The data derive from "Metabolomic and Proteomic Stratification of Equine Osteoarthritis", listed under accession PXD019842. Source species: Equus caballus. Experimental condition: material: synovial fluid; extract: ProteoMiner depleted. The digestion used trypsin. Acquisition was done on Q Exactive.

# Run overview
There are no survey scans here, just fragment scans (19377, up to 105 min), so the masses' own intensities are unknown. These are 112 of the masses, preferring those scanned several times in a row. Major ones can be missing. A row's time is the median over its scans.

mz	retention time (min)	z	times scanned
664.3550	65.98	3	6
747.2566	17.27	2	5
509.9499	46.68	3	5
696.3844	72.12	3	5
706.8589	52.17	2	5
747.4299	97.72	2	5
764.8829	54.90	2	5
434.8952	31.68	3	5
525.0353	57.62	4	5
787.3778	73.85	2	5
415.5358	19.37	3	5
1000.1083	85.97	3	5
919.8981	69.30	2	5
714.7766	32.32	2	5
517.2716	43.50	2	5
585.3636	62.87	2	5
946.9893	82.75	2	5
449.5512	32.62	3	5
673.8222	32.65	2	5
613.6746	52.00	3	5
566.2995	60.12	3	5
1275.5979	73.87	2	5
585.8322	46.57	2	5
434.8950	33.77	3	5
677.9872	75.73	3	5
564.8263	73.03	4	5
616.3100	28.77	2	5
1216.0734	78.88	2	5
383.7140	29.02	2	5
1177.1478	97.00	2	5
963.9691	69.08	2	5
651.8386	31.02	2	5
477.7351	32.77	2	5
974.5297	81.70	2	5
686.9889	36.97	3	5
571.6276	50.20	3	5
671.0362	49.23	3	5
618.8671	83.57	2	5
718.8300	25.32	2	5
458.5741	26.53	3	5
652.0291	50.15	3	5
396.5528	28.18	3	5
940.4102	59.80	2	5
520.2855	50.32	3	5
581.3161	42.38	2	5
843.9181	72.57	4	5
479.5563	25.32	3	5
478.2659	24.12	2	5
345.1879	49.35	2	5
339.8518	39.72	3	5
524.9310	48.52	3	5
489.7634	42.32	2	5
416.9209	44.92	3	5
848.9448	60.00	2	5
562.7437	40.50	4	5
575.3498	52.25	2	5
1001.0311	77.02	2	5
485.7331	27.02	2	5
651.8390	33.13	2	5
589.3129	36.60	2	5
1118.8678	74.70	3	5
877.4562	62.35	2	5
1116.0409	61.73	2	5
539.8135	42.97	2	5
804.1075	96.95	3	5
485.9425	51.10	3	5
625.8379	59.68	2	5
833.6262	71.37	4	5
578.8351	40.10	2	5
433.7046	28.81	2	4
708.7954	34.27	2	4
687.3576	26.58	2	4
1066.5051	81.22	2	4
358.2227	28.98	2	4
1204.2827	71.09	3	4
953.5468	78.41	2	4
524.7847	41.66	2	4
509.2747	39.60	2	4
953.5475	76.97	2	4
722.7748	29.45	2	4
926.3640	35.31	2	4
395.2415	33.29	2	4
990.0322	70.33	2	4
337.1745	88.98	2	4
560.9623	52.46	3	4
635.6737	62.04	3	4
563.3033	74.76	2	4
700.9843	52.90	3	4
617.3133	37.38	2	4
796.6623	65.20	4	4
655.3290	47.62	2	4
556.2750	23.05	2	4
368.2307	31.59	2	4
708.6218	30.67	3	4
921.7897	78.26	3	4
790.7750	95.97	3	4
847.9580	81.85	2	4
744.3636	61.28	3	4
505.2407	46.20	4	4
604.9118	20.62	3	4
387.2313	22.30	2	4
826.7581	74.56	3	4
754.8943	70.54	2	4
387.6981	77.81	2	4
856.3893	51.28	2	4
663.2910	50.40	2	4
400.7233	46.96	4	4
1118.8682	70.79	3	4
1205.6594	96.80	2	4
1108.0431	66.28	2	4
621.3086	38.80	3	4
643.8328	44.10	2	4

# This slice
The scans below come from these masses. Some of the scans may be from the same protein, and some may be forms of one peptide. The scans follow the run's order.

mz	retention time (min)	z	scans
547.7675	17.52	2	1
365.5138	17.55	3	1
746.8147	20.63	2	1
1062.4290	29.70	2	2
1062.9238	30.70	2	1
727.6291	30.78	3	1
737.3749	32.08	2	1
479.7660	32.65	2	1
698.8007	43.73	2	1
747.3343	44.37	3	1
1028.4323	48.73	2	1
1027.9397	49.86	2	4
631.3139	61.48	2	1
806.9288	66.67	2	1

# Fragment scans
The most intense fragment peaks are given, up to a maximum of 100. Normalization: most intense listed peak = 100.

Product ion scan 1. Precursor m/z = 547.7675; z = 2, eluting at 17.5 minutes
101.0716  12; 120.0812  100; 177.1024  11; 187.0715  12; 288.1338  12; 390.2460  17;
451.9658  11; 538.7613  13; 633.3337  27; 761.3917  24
Rank 1: EGFQNESRK [confident]
Labelled peaks: 390.25 y(3) +SRK; 633.33 y(5) +NE; 761.39 y(6) +Q; 187.07 b(2) +EG; 538.76 p-H2O(2+); 101.07 immonium Q; 120.08 immonium F

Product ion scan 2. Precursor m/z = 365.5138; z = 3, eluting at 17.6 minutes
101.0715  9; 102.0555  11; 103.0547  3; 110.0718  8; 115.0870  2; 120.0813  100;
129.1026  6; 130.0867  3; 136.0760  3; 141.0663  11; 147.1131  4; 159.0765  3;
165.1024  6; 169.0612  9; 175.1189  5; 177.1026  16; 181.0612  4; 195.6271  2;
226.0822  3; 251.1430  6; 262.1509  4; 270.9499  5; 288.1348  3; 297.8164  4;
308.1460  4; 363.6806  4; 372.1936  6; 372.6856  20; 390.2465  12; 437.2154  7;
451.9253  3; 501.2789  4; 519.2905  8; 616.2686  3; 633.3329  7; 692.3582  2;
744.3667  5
Rank 1: EGFQNESRK [confident]
Labelled peaks: 147.11 y(1) +K; 390.25 y(3) +SR; 195.63 y(3)(2+); 519.29 y(4) +E; 633.33 y(5) +N; 129.10 y(1)-H2O; 130.09 y(1)-NH3; 501.28 y(4)-H2O; 251.14 y(4)-H2O(2+); 744.37 y(6)-NH3; 372.19 y(6)-H2O(2+); 372.69 y(6)-NH3(2+); 169.06 b(2)-H2O; 102.06 a(1); 159.08 a(2); 101.07 immonium Q; 120.08 immonium F

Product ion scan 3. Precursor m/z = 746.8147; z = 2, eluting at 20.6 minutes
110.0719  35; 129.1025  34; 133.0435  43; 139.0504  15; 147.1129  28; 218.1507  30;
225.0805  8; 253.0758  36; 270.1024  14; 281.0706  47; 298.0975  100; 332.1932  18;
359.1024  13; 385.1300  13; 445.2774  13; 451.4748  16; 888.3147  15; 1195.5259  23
Rank 1: C(cam)HSEDSTAC(cam)LNAK [confident]
Labelled peaks: 147.11 y(1) +K; 218.15 y(2) +A; 332.19 y(3) +N; 445.28 y(4) +L; 1195.53 y(11); 298.10 b(2) +C(cam)H; 385.13 b(3) +S; 888.31 b(8); 129.10 y(1)-H2O; 133.04 a(1); 270.10 a(2); 110.07 immonium H

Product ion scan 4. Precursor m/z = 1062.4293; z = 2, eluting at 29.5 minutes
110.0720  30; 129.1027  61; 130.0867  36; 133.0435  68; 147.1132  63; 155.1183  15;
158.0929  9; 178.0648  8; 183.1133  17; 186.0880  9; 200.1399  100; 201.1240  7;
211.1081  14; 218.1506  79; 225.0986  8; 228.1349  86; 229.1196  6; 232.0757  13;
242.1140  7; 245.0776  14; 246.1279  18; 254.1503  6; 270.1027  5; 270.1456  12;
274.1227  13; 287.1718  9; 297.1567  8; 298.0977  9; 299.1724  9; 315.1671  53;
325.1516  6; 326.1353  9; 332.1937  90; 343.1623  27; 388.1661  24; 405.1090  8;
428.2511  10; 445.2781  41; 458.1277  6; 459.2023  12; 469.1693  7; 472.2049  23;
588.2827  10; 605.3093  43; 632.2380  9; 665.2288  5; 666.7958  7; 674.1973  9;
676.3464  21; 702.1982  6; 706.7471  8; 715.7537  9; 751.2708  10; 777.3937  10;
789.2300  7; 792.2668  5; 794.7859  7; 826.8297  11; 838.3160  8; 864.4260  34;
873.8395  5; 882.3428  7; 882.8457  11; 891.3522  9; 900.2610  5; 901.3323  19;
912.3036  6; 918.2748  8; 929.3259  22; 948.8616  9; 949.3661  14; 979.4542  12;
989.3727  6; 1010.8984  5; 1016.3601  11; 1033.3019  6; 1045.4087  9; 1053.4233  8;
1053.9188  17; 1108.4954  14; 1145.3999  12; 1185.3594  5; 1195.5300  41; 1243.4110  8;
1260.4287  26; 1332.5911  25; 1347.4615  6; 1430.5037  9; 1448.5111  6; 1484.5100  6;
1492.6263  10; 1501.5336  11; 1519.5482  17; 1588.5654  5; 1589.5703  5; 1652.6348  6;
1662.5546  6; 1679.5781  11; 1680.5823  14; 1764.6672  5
Against scan 3, the neutral mass is about 631.23 Da heavier. The peaks in common include scan 3's y(1), y(2), y(3), y(4) and y(11). Moved by the same mass: scan 3's b(2) to 929.33 (b(7) here), b(3) to 1016.36 (b(8) here), b(8) to 1519.55 (b(13) here).
Rank 1: NLDEC(cam)C(cam)HSEDSTAC(cam)LNAK [confident]
Labelled peaks: 147.11 y(1) +K; 218.15 y(2) +A; 332.19 y(3) +N; 445.28 y(4) +L; 605.31 y(5) +C(cam); 676.35 y(6) +A; 777.39 y(7) +T; 864.43 y(8) +S; 979.45 y(9) +D; 1108.50 y(10) +E; 1195.53 y(11) +S; 1332.59 y(12) +H; 666.80 y(12)(2+); 1492.63 y(13) +C(cam); 826.83 y(14)(2+) +C(cam); 891.35 y(15)(2+) +E; 948.86 y(16)(2+) +D; 228.13 b(2) +NL; 343.16 b(3) +D; 472.20 b(4) +E; 632.24 b(5) +C(cam); 792.27 b(6) +C(cam); 929.33 b(7) +H; 1016.36 b(8) +S; 1145.40 b(9) +E; 1260.43 b(10) +D; 1347.46 b(11) +S; 1448.51 b(12) +T; 1519.55 b(13) +A; 1679.58 b(14) +C(cam); 989.37 b(17)(2+) +LNA; 129.10 y(1)-H2O; 130.09 y(1)-NH3; 201.12 y(2)-NH3; 428.25 y(4)-NH3; 588.28 y(5)-NH3; 1764.67 y(15)-NH3; 882.34 y(15)-H2O(2+); 882.85 y(15)-NH3(2+); 211.11 b(2)-NH3; 325.15 b(3)-H2O; 326.14 b(3)-NH3; 912.30 b(7)-NH3; 1243.41 b(10)-NH3; 665.23 b(11)-H2O(2+); 1430.50 b(12)-H2O; 715.75 b(12)-H2O(2+); 1501.53 b(13)-H2O; 751.27 b(13)-H2O(2+); 1662.55 b(14)-NH3; 200.14 a(2); 315.17 a(3); 901.33 a(7); 1053.42 p-H2O(2+); 1053.92 p-NH3(2+); 158.09 internal NA-CO; 186.09 internal NA; 225.10 internal HS; 229.12 internal LD; 232.08 internal AC(cam); 245.08 internal DE; 246.13 internal C(cam)L-CO; 270.10 internal C(cam)H-CO; 274.12 internal C(cam)L; 298.10 internal C(cam)H; 299.17 internal LNA; 388.17 internal C(cam)LN; 405.11 internal DEC(cam); 458.13 internal C(cam)C(cam)H; 459.20 internal AC(cam)LN; 469.17 internal HSED; 110.07 immonium H; 133.04 immonium C(cam); 949.37 y(16)(2+) 13C; 1680.58 b(14) 13C

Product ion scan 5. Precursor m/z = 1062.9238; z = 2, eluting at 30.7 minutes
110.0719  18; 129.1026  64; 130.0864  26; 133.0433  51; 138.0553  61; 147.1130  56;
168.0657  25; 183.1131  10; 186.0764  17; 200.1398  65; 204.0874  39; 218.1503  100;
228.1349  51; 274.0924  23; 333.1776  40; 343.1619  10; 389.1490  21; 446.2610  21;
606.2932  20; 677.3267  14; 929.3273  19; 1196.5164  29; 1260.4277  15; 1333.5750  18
Compared with scan 4, this peptide measures about 0.99 Da heavier. The peaks in common include scan 4's b(2), b(3), b(7), b(10), y(1) and y(2). Moved by the same mass: scan 4's y(3) to 333.18, y(4) to 446.26, y(5) to 606.29, y(6) to 677.33, y(11) to 1196.52.
Rank 1: NLDEC(cam)C(cam)HSEDSTAC(cam)LN(deam)AK [confident]
Labelled peaks: 147.11 y(1) +K; 218.15 y(2) +A; 333.18 y(3) +N(deam); 446.26 y(4) +L; 606.29 y(5) +C(cam); 677.33 y(6) +A; 1196.52 y(11); 1333.58 y(12) +H; 228.13 b(2) +NL; 343.16 b(3) +D; 929.33 b(7); 1260.43 b(10) +SED; 129.10 y(1)-H2O; 130.09 y(1)-NH3; 200.14 a(2); 389.15 internal C(cam)LN(deam); 110.07 immonium H; 133.04 immonium C(cam)

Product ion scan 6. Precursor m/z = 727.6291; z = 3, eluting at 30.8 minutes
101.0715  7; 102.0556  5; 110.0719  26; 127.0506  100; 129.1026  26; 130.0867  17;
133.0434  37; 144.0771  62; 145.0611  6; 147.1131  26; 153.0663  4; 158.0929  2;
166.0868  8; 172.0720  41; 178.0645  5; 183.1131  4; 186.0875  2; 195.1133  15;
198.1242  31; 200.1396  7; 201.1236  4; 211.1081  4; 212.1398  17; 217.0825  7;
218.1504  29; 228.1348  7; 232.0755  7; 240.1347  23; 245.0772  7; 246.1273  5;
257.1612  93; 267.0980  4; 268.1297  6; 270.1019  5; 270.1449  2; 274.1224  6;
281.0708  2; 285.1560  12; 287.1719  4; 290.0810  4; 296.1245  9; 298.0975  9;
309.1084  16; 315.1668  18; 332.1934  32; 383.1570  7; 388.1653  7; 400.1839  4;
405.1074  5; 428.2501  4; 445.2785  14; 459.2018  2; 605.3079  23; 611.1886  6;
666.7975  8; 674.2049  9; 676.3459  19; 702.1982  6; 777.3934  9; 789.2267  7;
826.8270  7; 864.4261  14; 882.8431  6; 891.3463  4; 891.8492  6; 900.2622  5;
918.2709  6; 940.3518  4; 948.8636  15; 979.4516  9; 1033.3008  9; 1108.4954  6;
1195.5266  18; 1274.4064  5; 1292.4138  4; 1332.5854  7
Against scan 4, the neutral mass is about 57.02 Da heavier. The peaks in common include scan 4's y(9), y(10), y(11), y(12), y(12)(2+), y(14)(2+), y(15)(2+) and y(16)(2+). Shifted by that mass: scan 4's b(2) to 285.16, b(3) to 400.18.
Rank 1: (cam)-NLDEC(cam)C(cam)HSEDSTAC(cam)LNAK [probable]
Labelled peaks: 147.11 y(1) +K; 218.15 y(2) +A; 332.19 y(3) +N; 445.28 y(4) +L; 605.31 y(5) +C(cam); 676.35 y(6) +A; 777.39 y(7) +T; 864.43 y(8) +S; 979.45 y(9) +D; 1108.50 y(10) +E; 1195.53 y(11) +S; 1332.59 y(12) +H; 666.80 y(12)(2+); 826.83 y(14)(2+) +C(cam)C(cam); 891.35 y(15)(2+) +E; 948.86 y(16)(2+) +D; 172.07 b(1) +(cam)-N; 285.16 b(2) +L; 400.18 b(3) +D; 129.10 y(1)-H2O; 130.09 y(1)-NH3; 200.14 y(2)-H2O; 201.12 y(2)-NH3; 315.17 y(3)-NH3; 428.25 y(4)-NH3; 882.84 y(15)-NH3(2+); 940.35 y(16)-NH3(2+); 268.13 b(2)-NH3; 383.16 b(3)-NH3; 144.08 a(1); 257.16 a(2); 158.09 internal NA-CO; 186.09 internal NA; 217.08 internal SE; 228.13 internal LN; 232.08 internal AC(cam); 245.08 internal DE; 246.13 internal C(cam)L-CO; 270.10 internal C(cam)H-CO; 274.12 internal C(cam)L; 290.08 internal EC(cam); 298.10 internal C(cam)H; 388.17 internal C(cam)LN; 405.11 internal DEC(cam); 459.20 internal AC(cam)LN; 102.06 immonium E; 110.07 immonium H; 133.04 immonium C(cam); 891.85 y(15)(2+) 13C

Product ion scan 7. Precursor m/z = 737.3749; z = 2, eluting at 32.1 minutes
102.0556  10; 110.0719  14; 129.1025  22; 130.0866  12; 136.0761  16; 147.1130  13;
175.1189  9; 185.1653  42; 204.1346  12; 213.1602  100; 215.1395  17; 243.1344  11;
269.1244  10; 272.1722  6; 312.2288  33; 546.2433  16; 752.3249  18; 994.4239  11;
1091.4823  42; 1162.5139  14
Rank 1: VLVAPGNAGTAC(cam)SEK [probable]
Labelled peaks: 147.11 y(1) +K; 752.32 y(7); 994.42 y(10) +GNA; 1091.48 y(11) +P; 546.24 y(11)(2+); 1162.51 y(12) +A; 213.16 b(2) +VL; 312.23 b(3) +V; 129.10 y(1)-H2O; 130.09 y(1)-NH3; 185.17 a(2); 269.12 internal PGN; 102.06 immonium E

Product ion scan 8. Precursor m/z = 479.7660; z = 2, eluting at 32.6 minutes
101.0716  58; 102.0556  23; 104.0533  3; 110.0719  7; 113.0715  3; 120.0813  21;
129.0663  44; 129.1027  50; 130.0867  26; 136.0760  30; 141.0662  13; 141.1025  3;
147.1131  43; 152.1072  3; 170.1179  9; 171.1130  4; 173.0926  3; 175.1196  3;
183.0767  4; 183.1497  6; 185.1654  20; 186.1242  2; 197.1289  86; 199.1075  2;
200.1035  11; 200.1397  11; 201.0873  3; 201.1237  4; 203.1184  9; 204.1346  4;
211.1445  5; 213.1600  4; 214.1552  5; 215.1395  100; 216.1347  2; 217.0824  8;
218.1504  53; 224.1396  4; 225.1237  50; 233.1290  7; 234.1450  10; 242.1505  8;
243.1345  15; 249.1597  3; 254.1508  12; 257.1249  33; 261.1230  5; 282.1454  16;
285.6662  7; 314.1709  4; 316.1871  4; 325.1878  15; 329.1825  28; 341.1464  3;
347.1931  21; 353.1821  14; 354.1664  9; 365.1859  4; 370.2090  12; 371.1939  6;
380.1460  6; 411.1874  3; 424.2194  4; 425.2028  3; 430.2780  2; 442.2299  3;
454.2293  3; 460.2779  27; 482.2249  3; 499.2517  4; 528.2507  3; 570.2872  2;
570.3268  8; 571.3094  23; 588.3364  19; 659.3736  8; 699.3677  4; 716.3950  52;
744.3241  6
Rank 1: ELGAQLEAK [confident]
Labelled peaks: 147.11 y(1) +K; 218.15 y(2) +A; 347.19 y(3) +E; 460.28 y(4) +L; 588.34 y(5) +Q; 659.37 y(6) +A; 716.40 y(7) +G; 243.13 b(2) +EL; 371.19 b(4) +GA; 499.25 b(5) +Q; 129.10 y(1)-H2O; 130.09 y(1)-NH3; 200.14 y(2)-H2O; 201.12 y(2)-NH3; 329.18 y(3)-H2O; 570.33 y(5)-H2O; 571.31 y(5)-NH3; 285.67 y(5)-H2O(2+); 699.37 y(7)-NH3; 225.12 b(2)-H2O; 282.15 b(3)-H2O; 353.18 b(4)-H2O; 482.22 b(5)-NH3; 102.06 a(1); 215.14 a(2); 129.07 internal GA; 171.11 internal LG; 173.09 internal EA-CO; 183.08 internal EA-H2O; 200.10 internal AQ; 201.09 internal EA; 214.16 internal QL-CO; 242.15 internal QL; 257.12 internal GAQ; 314.17 internal LEA; 370.21 internal LGAQ; 442.23 internal AQLE; 101.07 immonium Q

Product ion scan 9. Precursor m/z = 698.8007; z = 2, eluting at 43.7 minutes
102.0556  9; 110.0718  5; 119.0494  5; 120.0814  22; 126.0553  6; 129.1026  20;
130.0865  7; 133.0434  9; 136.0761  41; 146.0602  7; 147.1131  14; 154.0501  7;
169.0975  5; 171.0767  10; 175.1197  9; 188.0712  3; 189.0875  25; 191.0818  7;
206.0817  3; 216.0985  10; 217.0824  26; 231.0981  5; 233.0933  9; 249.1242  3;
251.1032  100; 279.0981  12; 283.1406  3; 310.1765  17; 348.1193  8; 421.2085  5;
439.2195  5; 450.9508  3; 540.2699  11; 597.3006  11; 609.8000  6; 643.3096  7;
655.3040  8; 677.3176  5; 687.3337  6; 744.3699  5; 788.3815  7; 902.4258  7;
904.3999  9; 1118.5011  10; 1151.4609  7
Rank 1: DYSENTFTEYK [confident]
Labelled peaks: 147.11 y(1) +K; 310.18 y(2) +Y; 439.22 y(3) +E; 540.27 y(4) +T; 687.33 y(5) +F; 788.38 y(6) +T; 902.43 y(7) +N; 1118.50 y(9) +SE; 279.10 b(2) +DY; 129.10 y(1)-H2O; 130.09 y(1)-NH3; 421.21 y(3)-H2O; 348.12 b(3)-H2O; 251.10 a(2); 189.09 internal SE-CO; 216.10 internal NT; 217.08 internal SE; 231.10 internal TE; 249.12 internal TF; 102.06 immonium E; 120.08 immonium F; 136.08 immonium Y

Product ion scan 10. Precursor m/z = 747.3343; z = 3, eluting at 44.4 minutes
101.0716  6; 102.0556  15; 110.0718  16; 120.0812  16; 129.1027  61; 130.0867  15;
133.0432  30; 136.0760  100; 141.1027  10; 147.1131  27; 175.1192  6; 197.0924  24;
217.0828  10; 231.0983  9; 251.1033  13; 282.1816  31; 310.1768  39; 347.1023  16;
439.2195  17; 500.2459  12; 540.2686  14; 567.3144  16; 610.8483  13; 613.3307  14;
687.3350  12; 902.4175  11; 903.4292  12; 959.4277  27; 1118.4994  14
Against scan 9, this peptide measures about 843.39 Da heavier. Recurring here: scan 9's y(1), y(2), y(3), y(4), y(5), y(7) and y(9).
Rank 1: GKGQELC(cam)ADYSENTFTEYK [confident]
Labelled peaks: 147.11 y(1) +K; 310.18 y(2) +Y; 439.22 y(3) +E; 540.27 y(4) +T; 687.34 y(5) +F; 902.42 y(7) +NT; 1118.50 y(9) +SE; 500.25 b(5); 613.33 b(6) +L; 959.43 b(9) +C(cam)AD; 129.10 y(1)-H2O; 130.09 y(1)-NH3; 217.08 internal SE; 231.10 internal TE; 251.10 internal YS; 347.10 internal C(cam)AD; 101.07 immonium Q; 102.06 immonium E; 120.08 immonium F; 133.04 immonium C(cam); 136.08 immonium Y

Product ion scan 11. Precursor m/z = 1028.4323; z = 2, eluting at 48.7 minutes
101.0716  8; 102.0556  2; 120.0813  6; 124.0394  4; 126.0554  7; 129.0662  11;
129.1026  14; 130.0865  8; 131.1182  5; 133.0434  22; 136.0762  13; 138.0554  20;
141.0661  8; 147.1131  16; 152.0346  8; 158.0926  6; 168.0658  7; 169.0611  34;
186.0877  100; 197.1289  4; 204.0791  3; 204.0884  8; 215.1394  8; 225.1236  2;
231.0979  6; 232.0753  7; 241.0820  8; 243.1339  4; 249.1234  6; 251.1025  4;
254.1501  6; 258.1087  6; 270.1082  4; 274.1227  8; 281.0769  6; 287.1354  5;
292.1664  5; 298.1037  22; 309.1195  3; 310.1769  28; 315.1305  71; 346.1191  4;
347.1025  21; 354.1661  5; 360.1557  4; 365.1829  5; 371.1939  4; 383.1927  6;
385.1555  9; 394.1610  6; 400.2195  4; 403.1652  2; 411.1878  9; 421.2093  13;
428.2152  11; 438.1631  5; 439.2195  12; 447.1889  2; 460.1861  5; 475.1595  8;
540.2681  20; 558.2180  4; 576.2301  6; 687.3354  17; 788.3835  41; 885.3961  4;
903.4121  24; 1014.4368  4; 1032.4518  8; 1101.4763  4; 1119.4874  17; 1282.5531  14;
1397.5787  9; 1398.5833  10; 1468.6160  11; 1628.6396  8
Against scan 10, this peptide measures about 184.13 Da lighter. Recurring here: that scan's y(1), y(2), y(3), y(4) and y(5).
Rank 1: GQELC(cam)ADYSEN(deam)TFTEYK [confident]
Labelled peaks: 147.11 y(1) +K; 310.18 y(2) +Y; 439.22 y(3) +E; 540.27 y(4) +T; 687.34 y(5) +F; 788.38 y(6) +T; 903.41 y(7) +N(deam); 1032.45 y(8) +E; 1119.49 y(9) +S; 1282.55 y(10) +Y; 1397.58 y(11) +D; 1468.62 y(12) +A; 1628.64 y(13) +C(cam); 186.09 b(2) +GQ; 315.13 b(3) +E; 428.22 b(4) +L; 129.10 y(1)-H2O; 130.09 y(1)-NH3; 292.17 y(2)-H2O; 421.21 y(3)-H2O; 885.40 y(7)-H2O; 1014.44 y(8)-H2O; 1101.48 y(9)-H2O; 169.06 b(2)-NH3; 298.10 b(3)-NH3; 411.19 b(4)-NH3; 158.09 a(2); 287.14 a(3); 400.22 a(4); 204.08 internal C(cam)A-CO; 215.14 internal EL-CO; 225.12 internal EL-H2O; 231.10 internal TE; 232.08 internal C(cam)A; 243.13 internal EL; 249.12 internal TF; 251.10 internal YS; 258.11 internal QE; 274.12 internal LC(cam); 347.10 internal C(cam)AD; 371.19 internal QEL; 385.16 internal ELC(cam)-H2O; 394.16 internal TEY; 403.17 internal ELC(cam); 460.19 internal LC(cam)AD; 101.07 immonium Q; 102.06 immonium E; 120.08 immonium F; 133.04 immonium C(cam); 136.08 immonium Y; 1398.58 y(11) 13C

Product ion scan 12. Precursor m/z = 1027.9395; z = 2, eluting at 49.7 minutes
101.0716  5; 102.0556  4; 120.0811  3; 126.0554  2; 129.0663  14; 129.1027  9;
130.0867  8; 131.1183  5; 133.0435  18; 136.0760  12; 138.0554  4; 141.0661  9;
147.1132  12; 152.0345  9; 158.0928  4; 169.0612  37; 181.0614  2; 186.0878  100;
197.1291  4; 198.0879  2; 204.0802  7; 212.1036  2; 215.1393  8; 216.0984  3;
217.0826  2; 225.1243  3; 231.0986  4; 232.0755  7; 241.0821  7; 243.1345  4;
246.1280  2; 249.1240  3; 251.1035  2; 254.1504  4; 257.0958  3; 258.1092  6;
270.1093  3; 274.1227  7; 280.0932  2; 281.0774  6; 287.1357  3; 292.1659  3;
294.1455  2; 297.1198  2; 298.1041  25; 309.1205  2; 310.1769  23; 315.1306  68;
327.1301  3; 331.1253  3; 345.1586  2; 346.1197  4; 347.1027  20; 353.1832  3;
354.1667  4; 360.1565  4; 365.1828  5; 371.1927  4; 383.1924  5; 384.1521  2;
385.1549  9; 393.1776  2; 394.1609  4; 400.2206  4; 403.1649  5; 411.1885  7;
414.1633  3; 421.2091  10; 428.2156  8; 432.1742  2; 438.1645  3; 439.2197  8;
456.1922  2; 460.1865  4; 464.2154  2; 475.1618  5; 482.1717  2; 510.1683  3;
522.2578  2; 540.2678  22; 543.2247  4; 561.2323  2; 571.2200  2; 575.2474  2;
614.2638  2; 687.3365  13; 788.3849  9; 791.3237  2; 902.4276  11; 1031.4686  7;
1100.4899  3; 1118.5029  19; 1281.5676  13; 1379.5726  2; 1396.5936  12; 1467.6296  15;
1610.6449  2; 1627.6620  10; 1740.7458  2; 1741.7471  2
Compared with scan 11, the neutral mass is about 0.99 Da lighter. Shared peaks include that scan's b(3), b(4), y(1), y(2), y(3), y(4), y(5) and y(6). Shifted by that mass: that scan's y(7) to 902.43, y(8) to 1031.47, y(9) to 1118.50, y(10) to 1281.57, y(11) to 1396.59.
Rank 1: GQELC(cam)ADYSENTFTEYK [confident]
Labelled peaks: 147.11 y(1) +K; 310.18 y(2) +Y; 439.22 y(3) +E; 540.27 y(4) +T; 687.34 y(5) +F; 788.38 y(6) +T; 902.43 y(7) +N; 1031.47 y(8) +E; 1118.50 y(9) +S; 1281.57 y(10) +Y; 1396.59 y(11) +D; 1467.63 y(12) +A; 1627.66 y(13) +C(cam); 1740.75 y(14) +L; 186.09 b(2) +GQ; 315.13 b(3) +E; 428.22 b(4) +L; 129.10 y(1)-H2O; 130.09 y(1)-NH3; 292.17 y(2)-H2O; 421.21 y(3)-H2O; 522.26 y(4)-H2O; 1100.49 y(9)-H2O; 1379.57 y(11)-NH3; 1610.64 y(13)-NH3; 169.06 b(2)-NH3; 297.12 b(3)-H2O; 298.10 b(3)-NH3; 411.19 b(4)-NH3; 571.22 b(5)-NH3; 158.09 a(2); 287.14 a(3); 400.22 a(4); 198.09 internal NT-H2O; 204.08 internal C(cam)A-CO; 215.14 internal EL-CO; 216.10 internal NT; 217.08 internal SE; 225.12 internal EL-H2O; 231.10 internal TE; 232.08 internal C(cam)A; 243.13 internal EL; 246.13 internal LC(cam)-CO; 249.12 internal TF; 251.10 internal YS; 258.11 internal QE; 274.12 internal LC(cam); 331.13 internal SEN; 345.16 internal LC(cam)A; 347.10 internal C(cam)AD; 353.18 internal QEL-H2O; 371.19 internal QEL; 385.15 internal ELC(cam)-H2O; 394.16 internal TEY; 403.16 internal ELC(cam); 432.17 internal SENT; 460.19 internal LC(cam)AD; 464.22 internal NTFT; 510.17 internal C(cam)ADY; 101.07 immonium Q; 102.06 immonium E; 120.08 immonium F; 133.04 immonium C(cam); 136.08 immonium Y; 1741.75 y(14) 13C

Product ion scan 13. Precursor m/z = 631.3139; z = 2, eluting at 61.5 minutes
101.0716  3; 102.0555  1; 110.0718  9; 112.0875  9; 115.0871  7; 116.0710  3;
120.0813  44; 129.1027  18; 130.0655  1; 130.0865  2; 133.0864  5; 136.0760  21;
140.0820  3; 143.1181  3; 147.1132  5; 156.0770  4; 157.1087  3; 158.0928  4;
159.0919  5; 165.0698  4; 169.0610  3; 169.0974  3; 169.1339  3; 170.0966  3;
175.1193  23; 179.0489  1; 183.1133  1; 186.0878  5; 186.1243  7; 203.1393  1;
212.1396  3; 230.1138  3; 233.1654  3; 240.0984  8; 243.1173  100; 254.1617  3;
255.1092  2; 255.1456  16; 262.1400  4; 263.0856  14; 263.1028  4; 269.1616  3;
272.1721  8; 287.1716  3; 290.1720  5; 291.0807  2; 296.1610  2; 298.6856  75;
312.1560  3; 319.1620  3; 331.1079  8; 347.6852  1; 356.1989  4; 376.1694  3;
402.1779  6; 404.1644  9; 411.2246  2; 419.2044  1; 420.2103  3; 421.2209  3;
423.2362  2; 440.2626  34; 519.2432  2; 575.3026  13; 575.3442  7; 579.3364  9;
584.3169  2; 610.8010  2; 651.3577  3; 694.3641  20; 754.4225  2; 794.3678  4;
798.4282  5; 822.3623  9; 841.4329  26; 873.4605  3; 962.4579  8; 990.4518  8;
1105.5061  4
Rank 1: C(pyrocam)FIFDRPAPR [likely]
Labelled peaks: 175.12 y(1) +R; 272.17 y(2) +P; 440.26 y(4) +PA; 298.69 y(5)(2+) +R; 356.20 y(6)(2+) +D; 291.08 b(2) +C(pyrocam)F; 404.16 b(3) +I; 822.36 b(6) +FDR; 990.45 b(8) +PA; 157.11 y(1)-H2O; 158.09 y(1)-NH3; 254.16 y(2)-H2O; 255.15 y(2)-NH3; 423.24 y(4)-NH3; 579.34 y(5)-NH3; 290.17 y(5)-NH3(2+); 694.36 y(6)-NH3; 347.69 y(6)-NH3(2+); 841.43 y(7)-NH3; 421.22 y(7)-NH3(2+); 263.09 a(2); 376.17 a(3); 794.37 a(6); 962.46 a(8); 169.10 internal PA; 263.10 internal FD; 419.20 internal FDR; 112.09 immonium R-NH3; 120.08 immonium F

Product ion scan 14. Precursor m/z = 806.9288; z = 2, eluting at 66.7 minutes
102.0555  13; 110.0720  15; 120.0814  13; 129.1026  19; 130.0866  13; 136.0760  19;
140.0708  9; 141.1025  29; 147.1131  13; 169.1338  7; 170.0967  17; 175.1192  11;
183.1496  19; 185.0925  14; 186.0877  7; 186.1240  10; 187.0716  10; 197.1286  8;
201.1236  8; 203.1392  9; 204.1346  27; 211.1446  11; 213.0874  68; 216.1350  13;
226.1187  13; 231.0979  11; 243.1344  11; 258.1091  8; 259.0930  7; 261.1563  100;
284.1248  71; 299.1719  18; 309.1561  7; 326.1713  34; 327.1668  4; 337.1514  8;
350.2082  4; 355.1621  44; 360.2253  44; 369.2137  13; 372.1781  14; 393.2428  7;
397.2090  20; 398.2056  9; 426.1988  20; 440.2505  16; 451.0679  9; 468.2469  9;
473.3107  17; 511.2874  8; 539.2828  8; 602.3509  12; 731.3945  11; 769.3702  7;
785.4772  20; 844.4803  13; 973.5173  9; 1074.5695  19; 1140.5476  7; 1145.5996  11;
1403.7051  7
Rank 1: no reliable match

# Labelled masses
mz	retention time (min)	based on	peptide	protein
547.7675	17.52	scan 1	EGFQNESRK	GBP1
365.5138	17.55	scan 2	EGFQNESRK	GBP1
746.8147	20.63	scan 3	C(cam)HSEDSTAC(cam)LNAK	Vitamin D-binding protein (F6T0P6)
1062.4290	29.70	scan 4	NLDEC(cam)C(cam)HSEDSTAC(cam)LNAK	Vitamin D-binding protein (F6T0P6)
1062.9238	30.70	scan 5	NLDEC(cam)C(cam)HSEDSTAC(cam)LN(deam)AK	Vitamin D-binding protein (F6T0P6)
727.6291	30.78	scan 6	(cam)-NLDEC(cam)C(cam)HSEDSTAC(cam)LNAK	Vitamin D-binding protein (F6T0P6)
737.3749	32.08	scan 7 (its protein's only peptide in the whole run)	VLVAPGNAGTAC(cam)SEK	GART (rests on one peptide)
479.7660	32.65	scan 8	ELGAQLEAK	GBP1
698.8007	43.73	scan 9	DYSENTFTEYK	Vitamin D-binding protein (F6T0P6)
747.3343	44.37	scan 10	GKGQELC(cam)ADYSENTFTEYK	Vitamin D-binding protein (F6T0P6)
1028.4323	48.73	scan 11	GQELC(cam)ADYSEN(deam)TFTEYK	Vitamin D-binding protein (F6T0P6)
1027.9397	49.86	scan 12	GQELC(cam)ADYSENTFTEYK	Vitamin D-binding protein (F6T0P6)
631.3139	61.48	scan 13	C(pyrocam)FIFDRPAPR (uncertain)	GBP1, if the peptide is right
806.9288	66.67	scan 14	unlabelled	-

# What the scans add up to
- Scans 1, 2 and 8: 2 peptides of Guanylate binding protein 1 (GBP1, F7D8W6). These scans cover residues 381-389 and 561-569 of its 594 residues. Scan 13 may belong here too.
- Scans 3, 4, 5, 6, 9, 10, 11 and 12: 5 peptides of Vitamin D-binding protein (GC, F6T0P6). These scans cover residues 385-402 and 415-433 of its 488 residues.